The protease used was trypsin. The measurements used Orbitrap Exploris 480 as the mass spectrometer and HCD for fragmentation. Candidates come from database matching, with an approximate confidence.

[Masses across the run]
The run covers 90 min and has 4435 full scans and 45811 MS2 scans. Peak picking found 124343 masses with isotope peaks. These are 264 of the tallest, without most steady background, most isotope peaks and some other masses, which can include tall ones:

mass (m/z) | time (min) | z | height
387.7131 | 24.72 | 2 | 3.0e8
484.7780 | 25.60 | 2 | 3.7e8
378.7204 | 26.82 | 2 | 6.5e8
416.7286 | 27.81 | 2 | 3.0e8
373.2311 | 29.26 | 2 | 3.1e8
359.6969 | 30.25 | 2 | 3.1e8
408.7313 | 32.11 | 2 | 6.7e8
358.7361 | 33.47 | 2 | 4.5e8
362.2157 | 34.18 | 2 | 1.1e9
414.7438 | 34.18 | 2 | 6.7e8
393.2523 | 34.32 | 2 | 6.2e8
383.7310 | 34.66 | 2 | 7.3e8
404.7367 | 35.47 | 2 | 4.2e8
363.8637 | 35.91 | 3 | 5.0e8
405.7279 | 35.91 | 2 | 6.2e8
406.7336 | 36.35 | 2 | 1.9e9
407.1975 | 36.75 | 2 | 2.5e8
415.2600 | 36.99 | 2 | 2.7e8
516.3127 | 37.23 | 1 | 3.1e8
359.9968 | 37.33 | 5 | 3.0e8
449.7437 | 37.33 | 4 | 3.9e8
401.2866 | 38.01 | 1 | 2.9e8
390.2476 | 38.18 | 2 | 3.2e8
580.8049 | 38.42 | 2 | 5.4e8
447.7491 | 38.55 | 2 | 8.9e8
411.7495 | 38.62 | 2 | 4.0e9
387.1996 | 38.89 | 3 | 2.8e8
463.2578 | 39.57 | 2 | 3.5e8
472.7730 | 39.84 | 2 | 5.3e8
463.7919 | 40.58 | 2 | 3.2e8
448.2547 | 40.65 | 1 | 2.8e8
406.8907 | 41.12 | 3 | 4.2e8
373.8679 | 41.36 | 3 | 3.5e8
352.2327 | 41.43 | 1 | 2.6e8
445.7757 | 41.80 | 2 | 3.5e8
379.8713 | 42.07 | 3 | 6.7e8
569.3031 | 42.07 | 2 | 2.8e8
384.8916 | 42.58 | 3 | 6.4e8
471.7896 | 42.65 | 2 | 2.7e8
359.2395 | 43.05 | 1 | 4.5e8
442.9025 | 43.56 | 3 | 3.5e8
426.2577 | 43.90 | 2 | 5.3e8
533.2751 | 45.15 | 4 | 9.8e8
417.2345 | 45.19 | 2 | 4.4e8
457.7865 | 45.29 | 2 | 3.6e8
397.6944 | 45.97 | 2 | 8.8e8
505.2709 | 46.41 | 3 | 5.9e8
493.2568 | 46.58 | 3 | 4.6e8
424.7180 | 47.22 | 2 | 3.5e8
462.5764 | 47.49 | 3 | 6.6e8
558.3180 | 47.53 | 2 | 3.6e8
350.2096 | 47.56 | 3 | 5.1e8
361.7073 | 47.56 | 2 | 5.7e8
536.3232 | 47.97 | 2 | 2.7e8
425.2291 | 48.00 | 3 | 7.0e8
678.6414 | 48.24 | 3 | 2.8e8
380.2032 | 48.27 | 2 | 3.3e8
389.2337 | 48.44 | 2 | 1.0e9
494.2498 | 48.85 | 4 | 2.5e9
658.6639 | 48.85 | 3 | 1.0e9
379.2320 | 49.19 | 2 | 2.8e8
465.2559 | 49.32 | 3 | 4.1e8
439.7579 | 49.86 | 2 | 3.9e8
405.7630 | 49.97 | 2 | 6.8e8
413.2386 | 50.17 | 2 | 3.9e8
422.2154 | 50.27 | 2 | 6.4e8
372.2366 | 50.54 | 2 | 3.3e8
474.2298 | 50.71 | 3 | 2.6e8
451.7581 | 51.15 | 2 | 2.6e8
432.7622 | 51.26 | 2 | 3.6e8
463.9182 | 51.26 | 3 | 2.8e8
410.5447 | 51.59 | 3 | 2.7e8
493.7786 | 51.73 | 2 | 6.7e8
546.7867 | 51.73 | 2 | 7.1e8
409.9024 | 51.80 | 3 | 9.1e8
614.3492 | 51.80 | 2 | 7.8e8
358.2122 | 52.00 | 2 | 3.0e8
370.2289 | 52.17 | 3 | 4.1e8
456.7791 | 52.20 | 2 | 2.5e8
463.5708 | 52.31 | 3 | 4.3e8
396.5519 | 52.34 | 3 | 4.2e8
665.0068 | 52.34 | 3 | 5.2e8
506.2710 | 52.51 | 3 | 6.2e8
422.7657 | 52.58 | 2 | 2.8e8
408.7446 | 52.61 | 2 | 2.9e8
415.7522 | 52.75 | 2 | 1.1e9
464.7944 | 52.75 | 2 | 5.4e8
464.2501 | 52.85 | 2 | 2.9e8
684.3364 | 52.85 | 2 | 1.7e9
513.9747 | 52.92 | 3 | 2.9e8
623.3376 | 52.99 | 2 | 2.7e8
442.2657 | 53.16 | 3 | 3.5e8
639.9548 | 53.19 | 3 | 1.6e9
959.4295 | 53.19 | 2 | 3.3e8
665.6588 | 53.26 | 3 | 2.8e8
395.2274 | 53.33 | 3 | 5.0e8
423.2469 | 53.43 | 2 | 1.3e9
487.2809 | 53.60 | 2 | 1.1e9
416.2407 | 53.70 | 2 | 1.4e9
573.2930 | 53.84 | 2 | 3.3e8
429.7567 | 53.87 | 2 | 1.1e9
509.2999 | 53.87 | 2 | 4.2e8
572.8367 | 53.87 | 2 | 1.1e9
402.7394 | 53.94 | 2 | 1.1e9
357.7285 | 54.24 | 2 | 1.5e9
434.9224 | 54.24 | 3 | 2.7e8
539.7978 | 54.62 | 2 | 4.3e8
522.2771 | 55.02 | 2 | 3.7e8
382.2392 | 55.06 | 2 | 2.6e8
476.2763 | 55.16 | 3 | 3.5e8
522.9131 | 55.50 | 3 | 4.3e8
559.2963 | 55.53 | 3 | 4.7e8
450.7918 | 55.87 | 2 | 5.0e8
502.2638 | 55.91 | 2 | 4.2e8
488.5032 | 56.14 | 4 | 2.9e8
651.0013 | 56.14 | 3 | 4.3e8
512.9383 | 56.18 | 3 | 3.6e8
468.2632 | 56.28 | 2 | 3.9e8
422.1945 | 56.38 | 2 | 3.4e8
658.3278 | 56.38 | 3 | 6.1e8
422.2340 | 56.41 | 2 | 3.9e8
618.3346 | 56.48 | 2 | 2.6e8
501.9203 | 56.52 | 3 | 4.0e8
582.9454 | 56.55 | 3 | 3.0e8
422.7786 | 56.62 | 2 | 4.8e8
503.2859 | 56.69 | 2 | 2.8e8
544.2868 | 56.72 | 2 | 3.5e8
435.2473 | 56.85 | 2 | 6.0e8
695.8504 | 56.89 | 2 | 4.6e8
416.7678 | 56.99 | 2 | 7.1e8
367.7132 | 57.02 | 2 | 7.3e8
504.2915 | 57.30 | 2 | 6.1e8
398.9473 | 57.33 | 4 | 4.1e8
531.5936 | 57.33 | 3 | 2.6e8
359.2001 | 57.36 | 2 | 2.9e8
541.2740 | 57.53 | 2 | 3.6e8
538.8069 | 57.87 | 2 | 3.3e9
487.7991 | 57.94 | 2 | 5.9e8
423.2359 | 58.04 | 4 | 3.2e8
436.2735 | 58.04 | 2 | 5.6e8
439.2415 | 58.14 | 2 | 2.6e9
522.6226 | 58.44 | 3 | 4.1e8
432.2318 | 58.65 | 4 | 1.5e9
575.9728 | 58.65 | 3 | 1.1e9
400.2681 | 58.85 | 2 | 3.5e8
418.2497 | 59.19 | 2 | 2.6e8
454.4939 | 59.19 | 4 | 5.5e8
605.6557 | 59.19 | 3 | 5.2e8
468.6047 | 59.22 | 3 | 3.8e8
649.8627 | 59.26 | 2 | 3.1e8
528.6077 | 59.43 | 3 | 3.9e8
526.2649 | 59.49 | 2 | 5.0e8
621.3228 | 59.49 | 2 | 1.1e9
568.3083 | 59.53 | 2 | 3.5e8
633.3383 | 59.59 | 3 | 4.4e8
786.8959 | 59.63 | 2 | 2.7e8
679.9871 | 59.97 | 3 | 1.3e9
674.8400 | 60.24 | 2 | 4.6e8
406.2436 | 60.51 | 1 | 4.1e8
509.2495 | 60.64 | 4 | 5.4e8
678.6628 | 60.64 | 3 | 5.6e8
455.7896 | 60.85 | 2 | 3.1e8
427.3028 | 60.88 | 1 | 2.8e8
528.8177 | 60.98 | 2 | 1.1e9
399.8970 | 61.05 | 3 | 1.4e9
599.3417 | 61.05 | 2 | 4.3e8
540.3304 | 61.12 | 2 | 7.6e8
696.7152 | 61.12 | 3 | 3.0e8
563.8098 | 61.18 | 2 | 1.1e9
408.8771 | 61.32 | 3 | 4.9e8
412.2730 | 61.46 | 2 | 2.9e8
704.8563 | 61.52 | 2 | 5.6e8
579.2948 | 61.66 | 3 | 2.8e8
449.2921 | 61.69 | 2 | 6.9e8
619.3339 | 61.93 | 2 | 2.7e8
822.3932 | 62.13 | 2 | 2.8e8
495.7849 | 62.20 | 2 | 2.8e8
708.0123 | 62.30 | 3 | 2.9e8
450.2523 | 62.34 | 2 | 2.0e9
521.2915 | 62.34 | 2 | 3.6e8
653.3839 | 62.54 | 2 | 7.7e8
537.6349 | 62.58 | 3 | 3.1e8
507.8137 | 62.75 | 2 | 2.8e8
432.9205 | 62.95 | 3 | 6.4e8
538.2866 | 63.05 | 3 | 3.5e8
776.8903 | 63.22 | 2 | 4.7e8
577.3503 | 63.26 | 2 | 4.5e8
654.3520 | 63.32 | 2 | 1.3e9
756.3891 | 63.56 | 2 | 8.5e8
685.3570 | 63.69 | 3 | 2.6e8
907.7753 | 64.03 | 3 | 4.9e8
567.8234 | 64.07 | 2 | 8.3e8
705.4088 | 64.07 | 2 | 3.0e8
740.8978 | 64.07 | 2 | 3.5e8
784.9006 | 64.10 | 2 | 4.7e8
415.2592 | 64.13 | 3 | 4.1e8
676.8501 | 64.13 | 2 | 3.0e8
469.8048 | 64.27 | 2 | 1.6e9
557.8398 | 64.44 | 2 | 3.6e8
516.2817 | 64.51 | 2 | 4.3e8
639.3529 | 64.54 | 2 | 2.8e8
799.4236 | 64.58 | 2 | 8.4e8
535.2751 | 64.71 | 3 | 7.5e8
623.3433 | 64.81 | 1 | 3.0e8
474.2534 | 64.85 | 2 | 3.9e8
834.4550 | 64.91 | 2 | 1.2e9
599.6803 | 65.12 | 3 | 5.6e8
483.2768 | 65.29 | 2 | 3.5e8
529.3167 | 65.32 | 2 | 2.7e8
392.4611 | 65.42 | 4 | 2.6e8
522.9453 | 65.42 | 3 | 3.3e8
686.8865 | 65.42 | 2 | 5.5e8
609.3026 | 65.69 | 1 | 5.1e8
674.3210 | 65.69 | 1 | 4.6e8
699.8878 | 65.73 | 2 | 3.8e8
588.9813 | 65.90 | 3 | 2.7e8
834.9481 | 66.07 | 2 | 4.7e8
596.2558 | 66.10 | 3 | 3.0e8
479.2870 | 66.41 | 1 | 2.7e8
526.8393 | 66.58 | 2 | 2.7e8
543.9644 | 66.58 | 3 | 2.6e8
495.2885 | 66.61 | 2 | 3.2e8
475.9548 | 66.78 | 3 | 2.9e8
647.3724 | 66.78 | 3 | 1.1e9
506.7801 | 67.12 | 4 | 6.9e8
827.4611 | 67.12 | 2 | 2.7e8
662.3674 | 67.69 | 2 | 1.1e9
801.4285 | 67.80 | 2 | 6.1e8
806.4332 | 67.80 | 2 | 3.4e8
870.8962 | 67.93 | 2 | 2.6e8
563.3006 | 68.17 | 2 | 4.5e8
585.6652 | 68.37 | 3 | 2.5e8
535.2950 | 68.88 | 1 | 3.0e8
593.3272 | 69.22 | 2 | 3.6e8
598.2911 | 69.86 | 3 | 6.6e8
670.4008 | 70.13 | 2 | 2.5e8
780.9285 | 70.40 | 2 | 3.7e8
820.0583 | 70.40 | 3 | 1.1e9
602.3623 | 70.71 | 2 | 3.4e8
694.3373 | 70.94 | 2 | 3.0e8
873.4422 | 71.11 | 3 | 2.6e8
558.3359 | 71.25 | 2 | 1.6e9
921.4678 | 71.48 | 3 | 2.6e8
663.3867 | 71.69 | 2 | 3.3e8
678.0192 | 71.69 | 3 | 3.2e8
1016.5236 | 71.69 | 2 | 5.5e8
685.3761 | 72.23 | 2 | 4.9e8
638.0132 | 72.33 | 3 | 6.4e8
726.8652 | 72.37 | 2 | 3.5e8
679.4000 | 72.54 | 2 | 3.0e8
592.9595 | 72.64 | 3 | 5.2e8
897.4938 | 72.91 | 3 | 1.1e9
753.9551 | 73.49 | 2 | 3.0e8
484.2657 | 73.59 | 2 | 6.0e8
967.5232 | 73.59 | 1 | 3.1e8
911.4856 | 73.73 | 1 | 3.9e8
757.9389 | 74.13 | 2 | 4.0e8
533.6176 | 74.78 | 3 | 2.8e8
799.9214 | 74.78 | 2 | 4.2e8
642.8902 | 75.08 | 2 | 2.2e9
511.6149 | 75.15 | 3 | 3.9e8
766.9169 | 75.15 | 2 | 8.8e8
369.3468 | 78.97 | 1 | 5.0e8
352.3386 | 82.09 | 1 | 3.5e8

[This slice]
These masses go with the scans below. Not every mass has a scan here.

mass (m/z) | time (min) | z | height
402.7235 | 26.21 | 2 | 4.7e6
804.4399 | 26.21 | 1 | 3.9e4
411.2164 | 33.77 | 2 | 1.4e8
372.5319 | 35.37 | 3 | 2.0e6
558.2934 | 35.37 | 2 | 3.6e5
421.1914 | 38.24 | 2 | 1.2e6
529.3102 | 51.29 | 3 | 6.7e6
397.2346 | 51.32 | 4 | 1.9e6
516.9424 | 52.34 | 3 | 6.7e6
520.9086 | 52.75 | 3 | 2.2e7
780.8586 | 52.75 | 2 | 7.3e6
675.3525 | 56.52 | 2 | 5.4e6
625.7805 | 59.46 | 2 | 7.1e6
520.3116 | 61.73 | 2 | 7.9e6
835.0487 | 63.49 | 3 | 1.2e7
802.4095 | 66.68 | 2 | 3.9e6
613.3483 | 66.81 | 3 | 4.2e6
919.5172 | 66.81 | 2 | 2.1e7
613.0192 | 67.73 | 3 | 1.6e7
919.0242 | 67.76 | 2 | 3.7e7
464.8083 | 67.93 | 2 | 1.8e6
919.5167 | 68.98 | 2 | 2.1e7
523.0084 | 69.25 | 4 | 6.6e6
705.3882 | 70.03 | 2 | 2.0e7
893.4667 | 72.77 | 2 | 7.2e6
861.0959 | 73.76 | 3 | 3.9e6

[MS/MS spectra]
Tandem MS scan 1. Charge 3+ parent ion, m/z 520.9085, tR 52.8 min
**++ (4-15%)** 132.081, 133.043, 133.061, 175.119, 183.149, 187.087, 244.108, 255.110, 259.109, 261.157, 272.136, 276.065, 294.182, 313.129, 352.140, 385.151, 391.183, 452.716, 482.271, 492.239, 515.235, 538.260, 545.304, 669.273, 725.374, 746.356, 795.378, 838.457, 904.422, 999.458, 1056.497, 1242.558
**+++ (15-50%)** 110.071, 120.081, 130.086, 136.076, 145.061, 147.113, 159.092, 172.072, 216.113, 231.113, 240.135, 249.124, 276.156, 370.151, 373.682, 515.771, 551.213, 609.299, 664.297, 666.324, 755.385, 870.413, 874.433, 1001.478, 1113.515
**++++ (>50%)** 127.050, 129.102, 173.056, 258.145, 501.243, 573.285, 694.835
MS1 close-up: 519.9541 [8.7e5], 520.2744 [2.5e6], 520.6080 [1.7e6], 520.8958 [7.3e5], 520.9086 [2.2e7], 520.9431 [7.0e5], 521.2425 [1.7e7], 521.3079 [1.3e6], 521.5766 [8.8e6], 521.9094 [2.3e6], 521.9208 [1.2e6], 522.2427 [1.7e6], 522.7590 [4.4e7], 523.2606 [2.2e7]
Peak assignments: y1 at 147.113 | y2 at 276.156 | y3 at 391.183 | y4 at 551.213 | y5 at 664.297 | y7 at 874.433 | y8 2+ at 515.771 | y9 2+ at 573.285 | y10 2+ at 666.324 | y11 2+ at 694.835 | b2 at 173.056 | y1-H2O at 129.102 | y1-NH3 at 130.086 | y2-H2O at 258.145 | y3-H2O 2+ at 187.087 | b6-H2O at 669.273 | a2 at 145.061 | prec-NH3 3+ at 515.235 | int(GW-CO) at 216.113 | int(GW) at 244.108 | int(DR) at 272.136 | int(C[+57.0215]D) at 276.065 | int(DRPI) at 482.271 | immonium C(cam) at 133.043 | immonium W at 159.092
Call: GDGWDRPILC[+57.0215]DEK, 99%

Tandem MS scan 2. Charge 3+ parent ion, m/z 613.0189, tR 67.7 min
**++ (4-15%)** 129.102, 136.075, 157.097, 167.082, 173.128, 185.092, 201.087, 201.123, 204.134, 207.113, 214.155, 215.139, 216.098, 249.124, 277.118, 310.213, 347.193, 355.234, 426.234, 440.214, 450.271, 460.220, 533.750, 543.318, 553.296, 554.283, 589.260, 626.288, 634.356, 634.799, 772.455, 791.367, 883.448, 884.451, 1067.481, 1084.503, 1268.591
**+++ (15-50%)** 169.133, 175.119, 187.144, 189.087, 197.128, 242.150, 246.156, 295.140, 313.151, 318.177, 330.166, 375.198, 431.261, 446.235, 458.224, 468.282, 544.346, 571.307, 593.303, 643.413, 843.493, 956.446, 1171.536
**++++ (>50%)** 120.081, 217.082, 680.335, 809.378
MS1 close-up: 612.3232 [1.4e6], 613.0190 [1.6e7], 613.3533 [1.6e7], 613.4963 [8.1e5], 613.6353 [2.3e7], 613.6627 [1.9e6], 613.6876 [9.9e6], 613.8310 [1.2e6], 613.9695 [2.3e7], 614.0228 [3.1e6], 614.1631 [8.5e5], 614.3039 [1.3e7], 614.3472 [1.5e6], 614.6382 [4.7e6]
Peak assignments: y2 at 204.134 | y3 at 318.177 | y4 at 431.261 | y5 at 544.346 | y6 at 643.413 | y7 at 772.455 | y8 at 843.493 | b2 at 215.139 | y1-H2O at 129.102 | b2-H2O at 197.128 | a2 at 187.144
Call: TLPVLGTPSQAEVILNGK, 90%
Likely interfering peptide: SEIQLPSQFESFAEAR, 3+, precursor 613.64. Ions: y1 at 175.119 | b2 at 217.082 | y2 at 246.156 | b3 at 330.166 | y3 at 375.198 | y4 at 446.235 | b4 at 458.224 | b5 at 571.307 | y5 at 593.303 | y6 at 680.335 | y7 at 809.378 | b8 at 883.448 | y8 at 956.446 | y9 at 1084.503 | y10 at 1171.536 | y11 at 1268.591

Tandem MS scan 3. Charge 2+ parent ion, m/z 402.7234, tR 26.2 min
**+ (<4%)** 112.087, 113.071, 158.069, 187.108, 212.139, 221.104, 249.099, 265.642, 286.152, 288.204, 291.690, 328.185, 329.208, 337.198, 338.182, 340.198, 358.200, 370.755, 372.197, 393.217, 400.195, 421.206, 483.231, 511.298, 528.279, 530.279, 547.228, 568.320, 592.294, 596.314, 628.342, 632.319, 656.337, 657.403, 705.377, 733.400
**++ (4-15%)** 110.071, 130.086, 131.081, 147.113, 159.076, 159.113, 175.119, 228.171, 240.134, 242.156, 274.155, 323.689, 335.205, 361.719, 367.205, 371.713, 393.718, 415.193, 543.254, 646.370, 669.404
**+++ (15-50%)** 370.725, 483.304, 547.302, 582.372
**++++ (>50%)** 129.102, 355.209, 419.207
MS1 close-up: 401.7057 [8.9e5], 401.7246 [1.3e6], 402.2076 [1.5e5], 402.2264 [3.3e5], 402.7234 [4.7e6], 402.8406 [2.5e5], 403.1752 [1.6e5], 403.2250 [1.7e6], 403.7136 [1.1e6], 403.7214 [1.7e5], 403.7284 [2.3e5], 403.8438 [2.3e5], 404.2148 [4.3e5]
Peak assignments: y1 at 175.119 | y3 at 419.207 | y4 at 547.302 | y4 2+ at 274.155 | y5 at 646.370 | y5 2+ at 323.689 | y6 at 733.400 | y6 2+ at 367.205 | b2 at 159.076 | y3-CH4SO at 355.209 | y4-CH4SO at 483.304 | y4-NH3 at 530.279 | y4-CH4SO 2+ at 242.156 | y4-NH3 2+ at 265.642 | y5-CH4SO at 582.372 | y5-CH4SO 2+ at 291.690 | y6-CH4SO at 669.404 | y6-CH4SO 2+ at 335.205 | y6-H2O 2+ at 358.200 | b3-H2O at 240.134 | a2 at 131.081 | prec-CH4SO 2+ at 370.725 | prec-H2O 2+ at 393.718 | immonium R-NH3 at 112.087
Call: ASVKPM[+15.9949]R, 99%

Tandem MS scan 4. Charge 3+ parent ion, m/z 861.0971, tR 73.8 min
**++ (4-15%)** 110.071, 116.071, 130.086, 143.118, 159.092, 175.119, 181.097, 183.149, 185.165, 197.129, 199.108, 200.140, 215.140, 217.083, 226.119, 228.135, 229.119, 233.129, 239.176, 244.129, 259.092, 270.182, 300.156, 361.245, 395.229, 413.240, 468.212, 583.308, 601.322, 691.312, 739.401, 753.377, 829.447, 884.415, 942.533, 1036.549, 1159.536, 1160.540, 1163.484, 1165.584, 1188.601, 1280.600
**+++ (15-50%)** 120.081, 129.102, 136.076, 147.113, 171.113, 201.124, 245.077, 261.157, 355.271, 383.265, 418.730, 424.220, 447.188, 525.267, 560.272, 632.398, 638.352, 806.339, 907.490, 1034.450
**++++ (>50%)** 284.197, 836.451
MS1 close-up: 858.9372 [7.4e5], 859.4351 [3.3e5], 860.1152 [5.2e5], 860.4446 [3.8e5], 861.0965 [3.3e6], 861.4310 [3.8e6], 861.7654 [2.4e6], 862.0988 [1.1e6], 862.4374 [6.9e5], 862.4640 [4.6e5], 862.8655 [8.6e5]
Peak assignments: y1 at 147.113 | y2 at 261.157 | y3 at 424.220 | y4 at 525.267 | y5 at 638.352 | y6 at 739.401 | y7 at 836.451 | y7 2+ at 418.730 | y8 at 907.490 | y10 at 1165.584 | y11 at 1280.600 | b2 at 171.113 | b3 at 284.197 | b4 at 383.265 | b8 at 829.447 | b9 at 942.533 | b11 at 1188.601 | y1-H2O at 129.102 | y1-NH3 at 130.086 | y2-NH3 at 244.129 | a2 at 143.118 | a4 at 355.271 | int(PT-H2O) at 181.097 | int(VP) at 197.129 | int(PT) at 199.108 | int(DL-CO) at 201.124 | int(TL) at 215.140 | int(DE-CO) at 217.083 | int(DL) at 229.119 | int(DE) at 245.077 | int(EE) at 259.092 | int(GLV) at 270.182 | int(GEI) at 300.156 | int(PTLT) at 413.240 | int(PYGE) at 447.188 | int(PYGEI) at 560.272 | int(PYGEIM) at 691.312 | immonium Y at 136.076
Call: LGLVPYGEIMDLDEEAPTLTYNK, 99%

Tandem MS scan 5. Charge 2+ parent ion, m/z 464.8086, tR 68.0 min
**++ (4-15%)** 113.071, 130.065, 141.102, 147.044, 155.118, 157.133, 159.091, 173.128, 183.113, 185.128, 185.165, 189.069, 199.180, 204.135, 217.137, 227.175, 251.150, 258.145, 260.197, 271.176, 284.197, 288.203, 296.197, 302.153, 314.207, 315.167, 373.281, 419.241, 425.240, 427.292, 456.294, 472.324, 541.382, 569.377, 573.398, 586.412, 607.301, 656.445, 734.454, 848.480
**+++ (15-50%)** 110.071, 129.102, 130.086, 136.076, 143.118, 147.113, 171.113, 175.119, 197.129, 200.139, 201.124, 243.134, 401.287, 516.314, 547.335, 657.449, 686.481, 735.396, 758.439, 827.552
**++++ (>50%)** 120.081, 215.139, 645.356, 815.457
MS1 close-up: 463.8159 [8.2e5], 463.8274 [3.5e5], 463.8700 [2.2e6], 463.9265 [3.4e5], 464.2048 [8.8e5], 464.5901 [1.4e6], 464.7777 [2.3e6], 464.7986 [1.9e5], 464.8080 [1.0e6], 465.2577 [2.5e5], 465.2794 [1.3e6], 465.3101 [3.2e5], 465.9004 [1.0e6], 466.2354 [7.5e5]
Peak assignments: y1 at 147.113 | y2 at 260.197 | y3 at 373.281 | y5 at 573.398 | y6 at 686.481 | b2 at 243.134 | y1-H2O at 129.102 | y1-NH3 at 130.086 | b4-H2O at 425.240 | a2 at 215.139 | prec-NH3 2+ at 456.294
Call: IEISLLLK, 99%

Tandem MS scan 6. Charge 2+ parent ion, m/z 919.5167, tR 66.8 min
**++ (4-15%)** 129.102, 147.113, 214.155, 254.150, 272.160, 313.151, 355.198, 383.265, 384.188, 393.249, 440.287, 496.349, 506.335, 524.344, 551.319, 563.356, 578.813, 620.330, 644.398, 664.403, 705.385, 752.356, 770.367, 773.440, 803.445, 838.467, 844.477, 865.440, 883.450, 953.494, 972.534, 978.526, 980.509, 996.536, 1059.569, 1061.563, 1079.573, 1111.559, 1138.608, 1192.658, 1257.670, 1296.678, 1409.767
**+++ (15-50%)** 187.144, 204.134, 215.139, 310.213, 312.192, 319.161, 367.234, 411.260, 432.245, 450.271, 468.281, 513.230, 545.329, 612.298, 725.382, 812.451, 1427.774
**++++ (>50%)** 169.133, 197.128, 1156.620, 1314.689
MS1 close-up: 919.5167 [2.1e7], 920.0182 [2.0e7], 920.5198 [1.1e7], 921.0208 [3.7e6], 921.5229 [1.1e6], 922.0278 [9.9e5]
Relative to scan 2, the neutral mass is about 0.98 Da heavier. Shared peaks include that scan's b2 and y2. Moved by the same mass: scan 2's y3 to 319.161, y4 to 432.245, y5 to 545.329, y6 to 644.398, y7 to 773.440.
Peak assignments: y1 at 147.113 | y2 at 204.134 | y3 at 319.161 | y4 at 432.245 | y5 at 545.329 | y6 at 644.398 | y7 at 773.440 | y8 at 844.477 | y9 at 972.534 | y10 at 1059.569 | y11 at 1156.620 | y11 2+ at 578.813 | y12 at 1257.670 | y13 at 1314.689 | y14 at 1427.774 | y16 2+ at 812.451 | b2 at 215.139 | b3 at 312.192 | b4 at 411.260 | b5 at 524.344 | y1-H2O at 129.102 | y11-H2O at 1138.608 | y12-H2O 2+ at 620.330 | y13-H2O at 1296.678 | y14-H2O at 1409.767 | y14-H2O 2+ at 705.385 | y16-H2O 2+ at 803.445 | b2-H2O at 197.128 | b4-H2O at 393.249 | b5-H2O at 506.335 | b6-H2O at 563.356 | b7-H2O at 664.403 | a2 at 187.144 | a4 at 383.265 | a5 at 496.349 | int(LGT-H2O) at 254.150 | int(LGT) at 272.160 | int(LPV) at 310.213 | int(PSQ) at 313.151 | int(PVLG) at 367.234 | int(PSQA) at 384.188 | int(PVLGT) at 468.281 | int(PSQAE) at 513.230 | int(PSQAEV) at 612.298
Call: TLPVLGTPSQAEVILN[+0.9840]GK, 99%

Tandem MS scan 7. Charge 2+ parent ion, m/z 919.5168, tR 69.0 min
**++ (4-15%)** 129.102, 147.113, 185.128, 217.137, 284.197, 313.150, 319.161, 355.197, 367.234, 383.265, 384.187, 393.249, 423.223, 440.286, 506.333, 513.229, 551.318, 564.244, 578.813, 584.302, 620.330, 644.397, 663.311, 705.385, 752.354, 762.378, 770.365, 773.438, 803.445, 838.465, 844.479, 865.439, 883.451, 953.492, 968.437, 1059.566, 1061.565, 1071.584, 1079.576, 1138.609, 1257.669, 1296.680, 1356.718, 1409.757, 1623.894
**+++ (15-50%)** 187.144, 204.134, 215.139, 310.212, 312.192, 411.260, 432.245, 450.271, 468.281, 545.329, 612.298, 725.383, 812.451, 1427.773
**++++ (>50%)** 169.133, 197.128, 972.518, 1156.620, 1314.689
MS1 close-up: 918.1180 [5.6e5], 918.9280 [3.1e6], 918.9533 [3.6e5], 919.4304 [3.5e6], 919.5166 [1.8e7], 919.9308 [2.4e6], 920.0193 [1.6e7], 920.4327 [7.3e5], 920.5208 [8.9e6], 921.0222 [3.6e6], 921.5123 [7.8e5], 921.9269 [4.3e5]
The same precursor as scan 6, but 2 min later. The peaks in common include that scan's y8, y10, y11, y11 2+, y12, y13, y14 and y16 2+.
Peak assignments: y1 at 147.113 | y2 at 204.134 | y3 at 319.161 | y4 at 432.245 | y5 at 545.329 | y6 at 644.397 | y7 at 773.438 | y8 at 844.479 | y10 at 1059.566 | y11 at 1156.620 | y11 2+ at 578.813 | y12 at 1257.669 | y13 at 1314.689 | y14 at 1427.773 | y16 at 1623.894 | y16 2+ at 812.451 | b2 at 215.139 | b3 at 312.192 | b4 at 411.260 | y1-H2O at 129.102 | y11-H2O at 1138.609 | y12-H2O 2+ at 620.330 | y13-H2O at 1296.680 | y14-H2O at 1409.757 | y14-H2O 2+ at 705.385 | y16-H2O 2+ at 803.445 | b2-H2O at 197.128 | b4-H2O at 393.249 | b5-H2O at 506.333 | a2 at 187.144 | a3 at 284.197 | a4 at 383.265 | int(LPV) at 310.212 | int(PSQ) at 313.150 | int(PVLG) at 367.234 | int(PSQA) at 384.187 | int(PVLGT) at 468.281 | int(PSQAE) at 513.229 | int(PSQAEV) at 612.298
Call: TLPVLGTPSQAEVILN[+0.9840]GK, 99%

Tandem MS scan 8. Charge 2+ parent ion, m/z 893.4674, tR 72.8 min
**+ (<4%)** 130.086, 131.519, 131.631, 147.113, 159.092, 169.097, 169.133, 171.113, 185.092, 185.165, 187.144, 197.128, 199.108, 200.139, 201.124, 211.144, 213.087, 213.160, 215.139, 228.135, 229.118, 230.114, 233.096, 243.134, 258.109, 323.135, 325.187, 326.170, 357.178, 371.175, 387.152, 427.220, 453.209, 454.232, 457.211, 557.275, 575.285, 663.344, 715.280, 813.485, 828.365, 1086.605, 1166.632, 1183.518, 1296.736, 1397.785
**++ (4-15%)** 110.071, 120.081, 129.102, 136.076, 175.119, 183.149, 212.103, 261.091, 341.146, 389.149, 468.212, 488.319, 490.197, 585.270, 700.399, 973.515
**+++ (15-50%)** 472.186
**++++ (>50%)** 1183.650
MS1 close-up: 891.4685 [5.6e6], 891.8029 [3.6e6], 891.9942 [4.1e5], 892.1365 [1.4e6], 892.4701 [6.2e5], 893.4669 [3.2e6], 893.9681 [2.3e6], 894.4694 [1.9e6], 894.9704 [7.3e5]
Peak assignments: y1 at 175.119 | y4 at 488.319 | y6 at 700.399 | y7 at 813.485 | y8 at 973.515 | y9 at 1086.605 | y10 at 1183.650 | y11 at 1296.736 | y12 at 1397.785 | b2 at 261.091 | b3 at 389.149 | b4 at 490.197 | y10-NH3 at 1166.632 | b4-H2O at 472.186 | b5-H2O at 585.270 | a2 at 233.096 | int(IP-CO) at 183.149 | int(PD-CO) at 185.092 | int(TI-CO) at 187.144 | int(TI-H2O) at 197.128 | int(LS) at 201.124 | int(IP) at 211.144 | int(QT-H2O) at 212.103 | int(PD) at 213.087 | int(TI) at 215.139 | int(DL) at 229.118 | int(QT) at 230.114 | int(EQ) at 258.109 | int(IPD) at 326.170 | int(PIC[+57.0215]) at 371.175
Call: MEQTIPIC[+57.0215]IPDLSLR, 99%

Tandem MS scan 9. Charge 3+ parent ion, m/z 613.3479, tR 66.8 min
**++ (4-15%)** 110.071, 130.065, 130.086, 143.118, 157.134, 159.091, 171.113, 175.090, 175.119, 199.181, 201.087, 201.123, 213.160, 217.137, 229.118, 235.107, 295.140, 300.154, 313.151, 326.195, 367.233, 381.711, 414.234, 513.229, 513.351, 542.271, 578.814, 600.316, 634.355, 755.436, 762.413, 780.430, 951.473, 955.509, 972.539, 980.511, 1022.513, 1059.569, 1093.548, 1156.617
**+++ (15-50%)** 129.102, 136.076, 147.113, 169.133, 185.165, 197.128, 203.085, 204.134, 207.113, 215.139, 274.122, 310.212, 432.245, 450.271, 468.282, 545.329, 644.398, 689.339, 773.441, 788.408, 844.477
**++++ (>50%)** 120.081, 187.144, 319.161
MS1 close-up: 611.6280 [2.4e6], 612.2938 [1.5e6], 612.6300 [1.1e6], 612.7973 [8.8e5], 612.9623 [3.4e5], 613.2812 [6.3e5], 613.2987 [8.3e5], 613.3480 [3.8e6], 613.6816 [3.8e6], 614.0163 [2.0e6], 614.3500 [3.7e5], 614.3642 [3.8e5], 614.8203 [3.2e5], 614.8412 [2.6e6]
The same neutral mass as scan 7, at another charge, but 2 min earlier. Shared peaks include that scan's y4, y5, y6, y7, y8, y10, y11 and y11 2+.
Peak assignments: y1 at 147.113 | y2 at 204.134 | y3 at 319.161 | y4 at 432.245 | y5 at 545.329 | y6 at 644.398 | y7 at 773.441 | y8 at 844.477 | y9 at 972.539 | y10 at 1059.569 | y11 at 1156.617 | y11 2+ at 578.814 | b2 at 215.139 | y1-H2O at 129.102 | y1-NH3 at 130.086 | y4-H2O at 414.234 | y7-H2O at 755.436 | y9-NH3 at 955.509 | b2-H2O at 197.128 | a2 at 187.144 | int(LG-CO) at 143.118 | int(LG) at 171.113 | int(VL-CO) at 185.165 | int(AE) at 201.087 | int(EV-CO) at 201.123 | int(VL) at 213.160 | int(EV) at 229.118 | int(PSQ-H2O) at 295.140 | int(AEV) at 300.154 | int(LPV) at 310.212 | int(PSQ) at 313.151 | int(PVLG) at 367.233 | int(PVLGT) at 468.282 | int(PSQAE) at 513.229
Call: TLPVLGTPSQAEVILN[+0.9840]GK, 98%

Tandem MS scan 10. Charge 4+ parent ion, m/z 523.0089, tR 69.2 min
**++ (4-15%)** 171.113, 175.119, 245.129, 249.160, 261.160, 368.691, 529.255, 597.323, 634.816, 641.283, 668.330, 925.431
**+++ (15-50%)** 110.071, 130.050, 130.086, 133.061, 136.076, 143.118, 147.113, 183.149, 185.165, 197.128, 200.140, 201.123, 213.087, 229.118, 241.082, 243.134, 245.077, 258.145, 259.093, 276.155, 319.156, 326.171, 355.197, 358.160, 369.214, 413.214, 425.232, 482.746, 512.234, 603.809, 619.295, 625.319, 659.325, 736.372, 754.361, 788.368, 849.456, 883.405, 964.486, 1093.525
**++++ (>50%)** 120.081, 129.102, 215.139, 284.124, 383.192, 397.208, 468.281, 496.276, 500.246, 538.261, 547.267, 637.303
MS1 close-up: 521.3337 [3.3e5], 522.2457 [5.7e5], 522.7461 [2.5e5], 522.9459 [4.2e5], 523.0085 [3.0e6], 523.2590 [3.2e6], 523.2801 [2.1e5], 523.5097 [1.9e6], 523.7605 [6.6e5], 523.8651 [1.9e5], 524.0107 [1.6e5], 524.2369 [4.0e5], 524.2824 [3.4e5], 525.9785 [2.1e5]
Peak assignments: y1 at 147.113 | y2 at 276.155 | y3 at 413.214 | y4 at 500.246 | y5 at 637.303 | y5 2+ at 319.156 | y6 at 736.372 | y6 2+ at 368.691 | y7 at 849.456 | y7 2+ at 425.232 | y8 at 964.486 | y8 2+ at 482.746 | y9 at 1093.525 | y9 2+ at 547.267 | y10 2+ at 603.809 | y11 2+ at 668.330 | b3 at 326.171 | b4 at 397.208 | b5 at 496.276 | b6 at 625.319 | b7 at 754.361 | b8 at 883.405 | y1-H2O at 129.102 | y1-NH3 at 130.086 | y2-H2O at 258.145 | y5-H2O at 619.295 | y9-H2O 2+ at 538.261 | y13-H2O 2+ at 788.368 | a2 at 183.149 | a4 at 369.214 | a5 at 468.281 | a6 at 597.323 | int(AV-CO) at 143.118 | int(AV) at 171.113 | int(VE-CO) at 201.123 | int(PD) at 213.087 | int(EI-CO) at 215.139 | int(VE) at 229.118 | int(EE-H2O) at 241.082 | int(EI) at 243.134 | int(ED) at 245.077 | int(EE) at 259.093 | int(PDA) at 284.124 | int(VEE) at 358.160 | int(PDAV) at 383.192 | int(PDAVE) at 512.234 | immonium H at 110.071
Call: LPDAVEEEIEDLVHSHEK, 95%; PLDAVEEEIEDLVHSHEK, 5%

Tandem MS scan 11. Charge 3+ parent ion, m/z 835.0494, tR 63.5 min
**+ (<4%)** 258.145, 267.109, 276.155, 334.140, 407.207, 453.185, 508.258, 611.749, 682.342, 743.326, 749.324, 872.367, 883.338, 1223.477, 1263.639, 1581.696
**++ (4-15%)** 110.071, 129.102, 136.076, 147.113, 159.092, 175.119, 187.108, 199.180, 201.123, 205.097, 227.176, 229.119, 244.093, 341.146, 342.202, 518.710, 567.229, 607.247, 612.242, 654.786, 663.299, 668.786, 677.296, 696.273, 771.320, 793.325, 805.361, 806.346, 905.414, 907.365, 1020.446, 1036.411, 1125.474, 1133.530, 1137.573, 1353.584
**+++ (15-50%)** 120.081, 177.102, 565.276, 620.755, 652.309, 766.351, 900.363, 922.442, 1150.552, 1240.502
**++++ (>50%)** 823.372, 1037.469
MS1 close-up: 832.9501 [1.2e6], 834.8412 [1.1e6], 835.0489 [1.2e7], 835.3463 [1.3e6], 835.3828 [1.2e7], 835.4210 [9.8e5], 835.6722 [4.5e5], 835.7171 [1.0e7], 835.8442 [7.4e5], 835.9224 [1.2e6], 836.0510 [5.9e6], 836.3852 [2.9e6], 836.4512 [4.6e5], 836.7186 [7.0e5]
Peak assignments: y1 at 175.119 | y3 at 407.207 | y4 at 508.258 | y5 at 565.276 | y6 at 652.309 | y7 at 766.351 | y8 at 823.372 | y9 at 922.442 | y10 at 1037.469 | y11 at 1150.552 | y12 at 1263.639 | b2 at 205.097 | b3 at 334.140 | b6 at 771.320 | b7 at 900.363 | b9 at 1125.474 | b10 at 1240.502 | b10 2+ at 620.755 | b11 at 1353.584 | b11 2+ at 677.296 | b13 at 1581.696 | y7-NH3 at 749.324 | y8-H2O at 805.361 | y8-NH3 at 806.346 | y9-NH3 at 905.414 | y10-NH3 at 1020.446 | y11-NH3 at 1133.530 | b7-NH3 at 883.338 | b10-NH3 at 1223.477 | b10-H2O 2+ at 611.749 | b10-NH3 2+ at 612.242 | b11-NH3 2+ at 668.786 | a2 at 177.102 | a6 at 743.326 | a7 at 872.367 | int(IL-CO) at 199.180 | int(DI-CO) at 201.123 | int(IL) at 227.176 | int(DI) at 229.119 | int(EN) at 244.093 | int(HE) at 267.109 | int(PQD) at 341.146 | int(DIL) at 342.202 | int(WHE) at 453.185 | int(ENWH) at 567.229 | int(PQDILD) at 682.342 | immonium H at 110.071 | immonium F at 120.081 | immonium W at 159.092
Call: GFENWHEPQDILDVGNSGTTMR, 99%

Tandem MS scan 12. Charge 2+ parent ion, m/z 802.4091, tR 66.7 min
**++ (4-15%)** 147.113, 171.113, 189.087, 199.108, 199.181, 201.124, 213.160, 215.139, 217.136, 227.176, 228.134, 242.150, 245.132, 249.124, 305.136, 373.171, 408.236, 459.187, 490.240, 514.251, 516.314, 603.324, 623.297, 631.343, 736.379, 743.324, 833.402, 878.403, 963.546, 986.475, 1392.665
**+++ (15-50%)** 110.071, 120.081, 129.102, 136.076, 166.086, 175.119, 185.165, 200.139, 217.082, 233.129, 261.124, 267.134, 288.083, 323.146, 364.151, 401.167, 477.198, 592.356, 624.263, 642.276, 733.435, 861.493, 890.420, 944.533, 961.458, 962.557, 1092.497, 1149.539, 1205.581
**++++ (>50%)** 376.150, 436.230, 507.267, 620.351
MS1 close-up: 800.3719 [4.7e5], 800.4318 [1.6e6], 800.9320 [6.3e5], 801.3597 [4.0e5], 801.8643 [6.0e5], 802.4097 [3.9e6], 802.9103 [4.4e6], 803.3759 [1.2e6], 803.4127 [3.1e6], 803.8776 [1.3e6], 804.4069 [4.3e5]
Peak assignments: y1 at 166.086 | y2 at 267.134 | y5 at 642.276 | y6 at 743.324 | b3 at 323.146 | b4 at 436.230 | b5 at 507.267 | b6 at 620.351 | b7 at 733.435 | b8 at 861.493 | y2-H2O at 249.124 | y3-H2O at 364.151 | y5-H2O at 624.263 | b3-H2O at 305.136 | b5-NH3 at 490.240 | b6-NH3 at 603.324 | b9-H2O at 944.533 | a4 at 408.236 | a6 at 592.356 | int(TP-CO) at 171.113 | int(DT-CO) at 189.087 | int(TP) at 199.108 | int(II-CO) at 199.181 | int(DT) at 217.082 | int(II) at 227.176 | int(PY-CO) at 233.129 | int(IQ) at 242.150 | int(PY) at 261.124 | int(PYD) at 376.150 | int(TPYD) at 477.198 | immonium H at 110.071 | immonium F at 120.081 | immonium Y at 136.076
Call: ANHLAIIQTPYDTF, 99%

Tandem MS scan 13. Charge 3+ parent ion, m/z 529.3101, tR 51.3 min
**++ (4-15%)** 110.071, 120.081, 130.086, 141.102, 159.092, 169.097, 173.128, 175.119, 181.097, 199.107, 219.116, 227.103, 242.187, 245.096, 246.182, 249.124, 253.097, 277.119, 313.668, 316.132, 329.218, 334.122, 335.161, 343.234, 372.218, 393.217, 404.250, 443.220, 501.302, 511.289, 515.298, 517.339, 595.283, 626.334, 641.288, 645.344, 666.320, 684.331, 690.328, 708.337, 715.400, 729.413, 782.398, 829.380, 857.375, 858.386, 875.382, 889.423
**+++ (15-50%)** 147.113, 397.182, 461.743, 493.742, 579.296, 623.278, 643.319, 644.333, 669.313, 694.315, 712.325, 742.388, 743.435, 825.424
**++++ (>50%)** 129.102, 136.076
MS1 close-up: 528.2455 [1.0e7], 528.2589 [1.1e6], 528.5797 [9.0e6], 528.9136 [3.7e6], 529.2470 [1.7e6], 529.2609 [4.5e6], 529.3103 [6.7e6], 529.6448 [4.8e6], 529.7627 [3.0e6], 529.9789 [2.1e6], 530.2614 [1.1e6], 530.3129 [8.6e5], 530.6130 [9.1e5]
Peak assignments: y1 at 147.113 | y4 at 404.250 | y5 at 517.339 | y7 at 743.435 | y7 2+ at 372.218 | y14 2+ at 729.413 | b7 at 715.400 | y1-H2O at 129.102 | y1-NH3 at 130.086 | y2-H2O at 242.187 | y3-H2O at 329.218 | b2-NH3 at 199.107
Call: KSEIGSLKPEIGSLK, 90%

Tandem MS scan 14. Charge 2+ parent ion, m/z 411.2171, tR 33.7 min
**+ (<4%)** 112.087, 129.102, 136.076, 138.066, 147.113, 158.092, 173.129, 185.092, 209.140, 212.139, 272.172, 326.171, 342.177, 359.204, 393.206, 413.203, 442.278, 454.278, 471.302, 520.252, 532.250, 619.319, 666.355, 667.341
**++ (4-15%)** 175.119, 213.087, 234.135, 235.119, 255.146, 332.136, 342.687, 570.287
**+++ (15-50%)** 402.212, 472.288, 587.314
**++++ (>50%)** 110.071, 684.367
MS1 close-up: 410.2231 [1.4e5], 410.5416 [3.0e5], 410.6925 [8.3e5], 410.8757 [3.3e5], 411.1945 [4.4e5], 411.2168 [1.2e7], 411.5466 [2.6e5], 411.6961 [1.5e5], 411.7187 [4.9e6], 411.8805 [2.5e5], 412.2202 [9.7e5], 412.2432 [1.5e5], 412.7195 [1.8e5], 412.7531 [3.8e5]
Peak assignments: y1 at 175.119 | y2 at 272.172 | y3 at 359.204 | y4 at 472.288 | y5 at 587.314 | y6 at 684.367 | y6 2+ at 342.687 | b2 at 235.119 | y1-NH3 at 158.092 | y2-NH3 at 255.146 | y3-NH3 at 342.177 | y4-H2O at 454.278 | y5-NH3 at 570.287 | y6-H2O at 666.355 | y6-NH3 at 667.341 | b3-H2O at 332.136 | b5-H2O at 532.250 | prec-H2O 2+ at 402.212 | int(SP) at 185.092 | int(PD) at 213.087 | int(PDL) at 326.171 | int(PDLS) at 413.203 | immonium H at 110.071 | immonium R-NH3 at 112.087
Call: HPDLSPR, 99%

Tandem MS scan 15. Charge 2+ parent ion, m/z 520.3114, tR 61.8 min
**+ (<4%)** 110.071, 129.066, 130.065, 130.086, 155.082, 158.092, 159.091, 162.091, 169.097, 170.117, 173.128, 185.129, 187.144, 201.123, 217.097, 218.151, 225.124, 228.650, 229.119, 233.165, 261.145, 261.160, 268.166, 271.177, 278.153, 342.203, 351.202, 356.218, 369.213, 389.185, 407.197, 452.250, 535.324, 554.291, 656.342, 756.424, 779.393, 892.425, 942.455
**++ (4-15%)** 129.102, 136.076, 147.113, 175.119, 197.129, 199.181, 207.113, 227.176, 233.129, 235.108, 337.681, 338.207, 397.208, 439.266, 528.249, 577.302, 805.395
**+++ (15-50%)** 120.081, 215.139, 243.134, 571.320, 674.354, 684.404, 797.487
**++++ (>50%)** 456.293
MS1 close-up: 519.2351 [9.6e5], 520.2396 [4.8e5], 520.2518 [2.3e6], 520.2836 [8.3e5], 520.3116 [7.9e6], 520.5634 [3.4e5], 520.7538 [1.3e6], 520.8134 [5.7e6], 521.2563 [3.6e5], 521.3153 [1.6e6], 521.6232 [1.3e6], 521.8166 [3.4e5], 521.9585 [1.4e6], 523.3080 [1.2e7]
Peak assignments: y1 at 175.119 | y4 at 456.293 | y4 2+ at 228.650 | y5 at 571.320 | y6 at 684.404 | y7 at 797.487 | b2 at 243.134 | b3 at 356.218 | y1-NH3 at 158.092 | y2-NH3 at 271.177 | y4-NH3 at 439.266 | y5-NH3 at 554.291 | b2-H2O at 225.124 | b3-H2O at 338.207 | a2 at 215.139 | int(PA) at 169.097 | int(AL) at 185.129 | int(IL-CO) at 199.181 | int(LD-CO) at 201.123 | int(IL) at 227.176 | int(LD) at 229.119 | int(LLD) at 342.203 | int(LDPA) at 397.208
Call: EILLDPALR, 99%

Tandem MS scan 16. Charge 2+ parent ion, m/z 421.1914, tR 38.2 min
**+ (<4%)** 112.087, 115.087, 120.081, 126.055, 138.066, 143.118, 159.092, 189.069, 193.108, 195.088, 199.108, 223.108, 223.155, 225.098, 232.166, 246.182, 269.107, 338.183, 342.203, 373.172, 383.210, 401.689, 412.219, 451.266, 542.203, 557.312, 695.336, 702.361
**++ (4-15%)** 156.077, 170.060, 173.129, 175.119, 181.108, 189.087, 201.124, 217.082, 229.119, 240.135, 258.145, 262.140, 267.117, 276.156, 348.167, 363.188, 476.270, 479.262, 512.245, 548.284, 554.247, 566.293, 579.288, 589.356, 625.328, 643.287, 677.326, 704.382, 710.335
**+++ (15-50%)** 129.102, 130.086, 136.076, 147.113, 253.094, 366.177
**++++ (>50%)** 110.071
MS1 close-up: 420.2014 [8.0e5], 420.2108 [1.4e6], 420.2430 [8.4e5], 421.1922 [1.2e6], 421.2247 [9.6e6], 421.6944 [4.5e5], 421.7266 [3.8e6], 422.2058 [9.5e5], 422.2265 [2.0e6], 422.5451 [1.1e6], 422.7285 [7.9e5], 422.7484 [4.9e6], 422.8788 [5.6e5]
Peak assignments: y1 at 147.113 | y2 at 262.140 | y4 at 554.247 | y6 at 710.335 | b2 at 189.069 | y1-H2O at 129.102 | y1-NH3 at 130.086 | y3-H2O at 373.172 | immonium Y at 136.076
Call: MGVYEDK, 85%; none of these, 15%

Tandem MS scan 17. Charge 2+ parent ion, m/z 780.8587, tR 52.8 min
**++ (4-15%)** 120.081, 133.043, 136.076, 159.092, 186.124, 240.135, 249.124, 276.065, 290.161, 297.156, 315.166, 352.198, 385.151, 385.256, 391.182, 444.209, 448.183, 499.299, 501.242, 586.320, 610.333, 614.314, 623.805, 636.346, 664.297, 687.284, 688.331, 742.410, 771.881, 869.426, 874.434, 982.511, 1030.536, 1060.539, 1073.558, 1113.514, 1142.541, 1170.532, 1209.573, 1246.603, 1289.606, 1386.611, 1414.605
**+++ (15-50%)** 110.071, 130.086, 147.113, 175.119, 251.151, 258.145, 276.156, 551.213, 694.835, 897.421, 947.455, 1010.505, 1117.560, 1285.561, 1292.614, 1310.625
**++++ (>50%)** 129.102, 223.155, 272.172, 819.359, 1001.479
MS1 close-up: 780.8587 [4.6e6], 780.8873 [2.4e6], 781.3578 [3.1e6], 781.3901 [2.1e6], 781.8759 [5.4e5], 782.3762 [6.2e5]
Same neutral mass as scan 1, in a different charge state and at about the same time. Shared peaks include scan 1's y1, y2, y3, y4, y5, y7 and y11 2+.
Peak assignments: y1 at 147.113 | y2 at 276.156 | y3 at 391.182 | y4 at 551.213 | y5 at 664.297 | y7 at 874.434 | y8 at 1030.536 | y11 2+ at 694.835 | b6 at 687.284 | b8 at 897.421 | b9 at 1010.505 | b10 at 1170.532 | b11 at 1285.561 | b12 at 1414.605 | y1-H2O at 129.102 | y1-NH3 at 130.086 | y2-H2O at 258.145 | a8 at 869.426 | a9 at 982.511 | a10 at 1142.541 | a12 at 1386.611 | immonium C(cam) at 133.043 | immonium W at 159.092
Call: GDGWDRPILC[+57.0215]DEK, 99%

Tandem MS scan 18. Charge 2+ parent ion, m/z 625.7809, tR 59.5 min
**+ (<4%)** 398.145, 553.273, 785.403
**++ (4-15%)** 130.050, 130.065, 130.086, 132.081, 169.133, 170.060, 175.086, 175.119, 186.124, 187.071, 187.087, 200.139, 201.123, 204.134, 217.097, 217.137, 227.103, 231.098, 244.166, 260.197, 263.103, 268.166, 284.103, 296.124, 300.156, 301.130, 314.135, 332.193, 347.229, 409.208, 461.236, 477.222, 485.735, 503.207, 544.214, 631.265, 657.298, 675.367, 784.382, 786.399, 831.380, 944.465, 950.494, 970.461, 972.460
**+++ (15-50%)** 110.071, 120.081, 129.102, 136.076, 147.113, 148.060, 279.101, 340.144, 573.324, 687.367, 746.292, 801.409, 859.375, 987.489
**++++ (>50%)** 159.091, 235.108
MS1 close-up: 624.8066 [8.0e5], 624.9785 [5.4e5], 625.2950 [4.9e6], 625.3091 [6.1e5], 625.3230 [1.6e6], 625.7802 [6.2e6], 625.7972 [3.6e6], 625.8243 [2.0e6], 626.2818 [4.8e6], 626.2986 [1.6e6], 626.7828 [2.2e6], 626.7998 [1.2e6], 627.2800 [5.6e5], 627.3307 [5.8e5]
Peak assignments: y1 at 148.060 | y2 at 279.101 | b3 at 340.144 | b4 at 503.207 | b5 at 631.265 | b6 at 746.292 | b7 at 859.375 | b8 at 972.460 | y1-H2O at 130.050 | a7 at 831.380 | a8 at 944.465 | int(HYQD) at 544.214 | immonium H at 110.071 | immonium Y at 136.076
Call: AMHYQDLIME, 99%

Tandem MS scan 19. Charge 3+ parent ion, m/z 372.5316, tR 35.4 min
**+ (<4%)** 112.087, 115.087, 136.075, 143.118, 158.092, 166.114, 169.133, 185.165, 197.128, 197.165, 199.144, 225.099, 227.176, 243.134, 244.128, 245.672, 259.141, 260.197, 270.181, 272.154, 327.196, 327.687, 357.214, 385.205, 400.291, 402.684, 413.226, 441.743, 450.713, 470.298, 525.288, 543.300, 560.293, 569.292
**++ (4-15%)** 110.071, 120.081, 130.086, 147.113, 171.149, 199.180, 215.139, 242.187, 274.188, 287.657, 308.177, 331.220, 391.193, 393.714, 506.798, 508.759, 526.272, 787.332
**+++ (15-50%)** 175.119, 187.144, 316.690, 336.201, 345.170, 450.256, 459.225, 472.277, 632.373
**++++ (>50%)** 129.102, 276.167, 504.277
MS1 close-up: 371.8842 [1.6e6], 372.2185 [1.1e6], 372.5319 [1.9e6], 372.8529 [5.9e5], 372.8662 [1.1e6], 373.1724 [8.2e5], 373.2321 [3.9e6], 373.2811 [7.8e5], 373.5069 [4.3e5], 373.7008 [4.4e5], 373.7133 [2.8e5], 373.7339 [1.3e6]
Peak assignments: y1 at 175.119 | y4 2+ at 287.657 | y5 2+ at 345.170 | y6 2+ at 402.684 | y7 2+ at 459.225 | y8 2+ at 508.759 | b2 at 199.144 | y1-NH3 at 158.092 | y6-NH3 at 787.332 | y7-NH3 2+ at 450.713 | a2 at 171.149 | immonium R-NH3 at 112.087
Call: VVLDDRNER, 90%

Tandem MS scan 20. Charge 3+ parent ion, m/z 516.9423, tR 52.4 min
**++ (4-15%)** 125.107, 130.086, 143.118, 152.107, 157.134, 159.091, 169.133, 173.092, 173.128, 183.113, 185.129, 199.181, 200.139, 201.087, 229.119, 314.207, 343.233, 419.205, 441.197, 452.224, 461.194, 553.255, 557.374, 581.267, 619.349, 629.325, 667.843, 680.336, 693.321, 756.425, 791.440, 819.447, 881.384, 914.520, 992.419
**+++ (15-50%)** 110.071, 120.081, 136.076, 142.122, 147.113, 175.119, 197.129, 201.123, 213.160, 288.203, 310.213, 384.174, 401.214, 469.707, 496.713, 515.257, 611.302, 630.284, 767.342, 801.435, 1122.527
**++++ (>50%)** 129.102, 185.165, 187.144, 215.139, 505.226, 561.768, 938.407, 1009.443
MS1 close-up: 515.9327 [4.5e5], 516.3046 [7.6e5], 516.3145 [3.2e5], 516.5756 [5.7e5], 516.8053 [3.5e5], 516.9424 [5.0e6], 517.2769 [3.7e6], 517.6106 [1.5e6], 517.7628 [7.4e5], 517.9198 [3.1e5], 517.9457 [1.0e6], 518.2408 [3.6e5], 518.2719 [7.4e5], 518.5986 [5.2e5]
Peak assignments: y1 at 175.119 | y3 at 401.214 | y4 at 515.257 | y5 at 630.284 | y6 at 767.342 | y6 2+ at 384.174 | y7 at 881.384 | y7 2+ at 441.197 | y8 at 938.407 | y8 2+ at 469.707 | y9 at 1009.443 | y9 2+ at 505.226 | y10 at 1122.527 | y10 2+ at 561.768 | y11 2+ at 611.302 | y12 2+ at 667.843 | b2 at 215.139 | y8-NH3 2+ at 461.194 | y9-NH3 at 992.419 | y9-NH3 2+ at 496.713 | y10-NH3 2+ at 553.255 | b2-H2O at 197.129 | b3-H2O at 310.213 | a2 at 187.144 | int(IA-CO) at 157.134 | int(IA) at 185.129 | int(LV-CO) at 185.165 | int(LV) at 213.160 | int(TLV) at 314.207 | immonium H at 110.071
Call: LTLVIAGNHDNPER, 99%

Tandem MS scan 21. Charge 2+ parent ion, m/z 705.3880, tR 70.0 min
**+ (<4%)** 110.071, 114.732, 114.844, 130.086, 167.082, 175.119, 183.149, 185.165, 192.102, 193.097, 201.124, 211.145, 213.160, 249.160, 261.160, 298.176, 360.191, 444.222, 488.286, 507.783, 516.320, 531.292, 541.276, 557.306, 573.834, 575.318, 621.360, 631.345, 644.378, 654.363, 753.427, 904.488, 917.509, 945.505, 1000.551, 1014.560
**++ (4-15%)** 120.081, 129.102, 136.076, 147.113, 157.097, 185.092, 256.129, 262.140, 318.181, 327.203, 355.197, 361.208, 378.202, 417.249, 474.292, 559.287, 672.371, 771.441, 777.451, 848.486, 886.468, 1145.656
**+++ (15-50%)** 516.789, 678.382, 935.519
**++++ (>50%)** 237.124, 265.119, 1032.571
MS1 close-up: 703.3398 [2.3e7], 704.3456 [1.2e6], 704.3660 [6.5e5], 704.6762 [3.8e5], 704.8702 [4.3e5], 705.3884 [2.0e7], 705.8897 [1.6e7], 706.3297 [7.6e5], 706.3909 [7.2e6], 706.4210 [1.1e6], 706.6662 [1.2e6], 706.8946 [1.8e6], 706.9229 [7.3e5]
Peak assignments: y1 at 147.113 | y2 at 262.140 | y3 at 361.208 | y4 at 474.292 | y5 at 621.360 | y6 at 678.382 | y7 at 777.451 | y8 at 848.486 | y9 at 935.519 | y10 at 1032.571 | y10 2+ at 516.789 | y11 at 1145.656 | b2 at 265.119 | b3 at 378.202 | y1-H2O at 129.102 | y1-NH3 at 130.086 | y9-H2O at 917.509 | y10-H2O at 1014.560 | y10-H2O 2+ at 507.783 | b3-H2O at 360.191 | a2 at 237.124 | int(VG) at 157.097 | int(PS-H2O) at 167.082 | int(LP-CO) at 183.149 | int(PS) at 185.092 | int(LV-CO) at 185.165 | int(LP) at 211.145 | int(LV) at 213.160 | int(PSA) at 256.129 | int(FL) at 261.160 | int(LPS) at 298.176 | int(GFL) at 318.181 | int(PSAV) at 355.197 | int(VGFL) at 417.249 | int(PSAVGF) at 559.287 | immonium F at 120.081 | immonium Y at 136.076
Call: TYLPSAVGFLVDK, 99%

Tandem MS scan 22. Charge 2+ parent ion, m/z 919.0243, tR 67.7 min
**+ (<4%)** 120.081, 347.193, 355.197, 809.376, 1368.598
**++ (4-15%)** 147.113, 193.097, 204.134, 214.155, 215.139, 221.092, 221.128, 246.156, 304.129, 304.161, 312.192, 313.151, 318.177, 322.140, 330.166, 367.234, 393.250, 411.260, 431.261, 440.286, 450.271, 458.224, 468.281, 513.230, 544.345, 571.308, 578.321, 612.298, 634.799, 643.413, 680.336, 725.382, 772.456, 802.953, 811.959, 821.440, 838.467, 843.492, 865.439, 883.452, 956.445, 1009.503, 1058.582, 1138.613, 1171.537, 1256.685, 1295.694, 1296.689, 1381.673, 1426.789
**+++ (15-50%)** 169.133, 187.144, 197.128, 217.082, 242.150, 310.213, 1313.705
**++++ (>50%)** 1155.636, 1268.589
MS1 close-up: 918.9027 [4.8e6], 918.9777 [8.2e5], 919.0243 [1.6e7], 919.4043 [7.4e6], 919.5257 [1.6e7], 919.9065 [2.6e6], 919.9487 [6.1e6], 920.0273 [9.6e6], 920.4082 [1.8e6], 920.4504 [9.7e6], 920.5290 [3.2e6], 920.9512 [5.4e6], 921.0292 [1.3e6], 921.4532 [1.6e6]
Same neutral mass as scan 2, at another charge and at about the same time. Shared peaks include that scan's b2, y2, y3, y4, y5, y6, y7 and y8.
Peak assignments: y1 at 147.113 | y2 at 204.134 | y3 at 318.177 | y4 at 431.261 | y5 at 544.345 | y6 at 643.413 | y7 at 772.456 | y8 at 843.492 | y10 at 1058.582 | y11 at 1155.636 | y11 2+ at 578.321 | y12 at 1256.685 | y13 at 1313.705 | y14 at 1426.789 | y16 2+ at 811.959 | b2 at 215.139 | b3 at 312.192 | b4 at 411.260 | y11-NH3 at 1138.613 | y13-H2O at 1295.694 | y13-NH3 at 1296.689 | y16-H2O 2+ at 802.953 | b2-H2O at 197.128 | b4-H2O at 393.250 | a2 at 187.144 | int(LPV) at 310.213 | int(PSQ) at 313.151 | int(PVLG) at 367.234 | int(VILN) at 440.286 | int(PVLGT) at 468.281 | int(PSQAE) at 513.230 | int(PSQAEV) at 612.298
Call: TLPVLGTPSQAEVILNGK, 99%
Likely interfering peptide: SEIQLPSQFESFAEAR, 2+, precursor 919.95. Ions: b2 at 217.082 | y2 at 246.156 | b3 at 330.166 | b4 at 458.224 | b5 at 571.308 | y6 at 680.336 | y7 at 809.376 | b8 at 883.452 | y8 at 956.445 | y10 at 1171.537 | y11 at 1268.589 | y12 at 1381.673

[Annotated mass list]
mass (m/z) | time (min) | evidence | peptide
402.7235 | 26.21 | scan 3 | ASVKPM[+15.9949]R
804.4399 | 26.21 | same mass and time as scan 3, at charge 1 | ASVKPM[+15.9949]R
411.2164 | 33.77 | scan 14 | HPDLSPR
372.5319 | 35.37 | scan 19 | VVLDDRNER
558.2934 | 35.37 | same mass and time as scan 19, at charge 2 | VVLDDRNER
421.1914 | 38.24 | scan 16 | MGVYEDK
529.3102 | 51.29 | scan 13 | KSEIGSLKPEIGSLK
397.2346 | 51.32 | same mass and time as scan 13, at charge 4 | KSEIGSLKPEIGSLK
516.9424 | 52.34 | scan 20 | LTLVIAGNHDNPER
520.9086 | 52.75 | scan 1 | GDGWDRPILC[+57.0215]DEK
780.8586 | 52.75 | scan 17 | GDGWDRPILC[+57.0215]DEK
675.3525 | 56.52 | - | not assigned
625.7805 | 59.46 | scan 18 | AMHYQDLIME
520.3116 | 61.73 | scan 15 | EILLDPALR
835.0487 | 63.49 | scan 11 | GFENWHEPQDILDVGNSGTTMR
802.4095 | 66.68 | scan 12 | ANHLAIIQTPYDTF
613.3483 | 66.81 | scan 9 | TLPVLGTPSQAEVILN[+0.9840]GK
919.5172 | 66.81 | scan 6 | TLPVLGTPSQAEVILN[+0.9840]GK
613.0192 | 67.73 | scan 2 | TLPVLGTPSQAEVILNGK
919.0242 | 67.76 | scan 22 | TLPVLGTPSQAEVILNGK
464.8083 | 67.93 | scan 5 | IEISLLLK
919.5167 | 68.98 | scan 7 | TLPVLGTPSQAEVILN[+0.9840]GK
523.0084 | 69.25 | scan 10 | LPDAVEEEIEDLVHSHEK
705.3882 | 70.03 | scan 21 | TYLPSAVGFLVDK
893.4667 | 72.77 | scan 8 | MEQTIPIC[+57.0215]IPDLSLR
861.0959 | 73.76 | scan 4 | LGLVPYGEIMDLDEEAPTLTYNK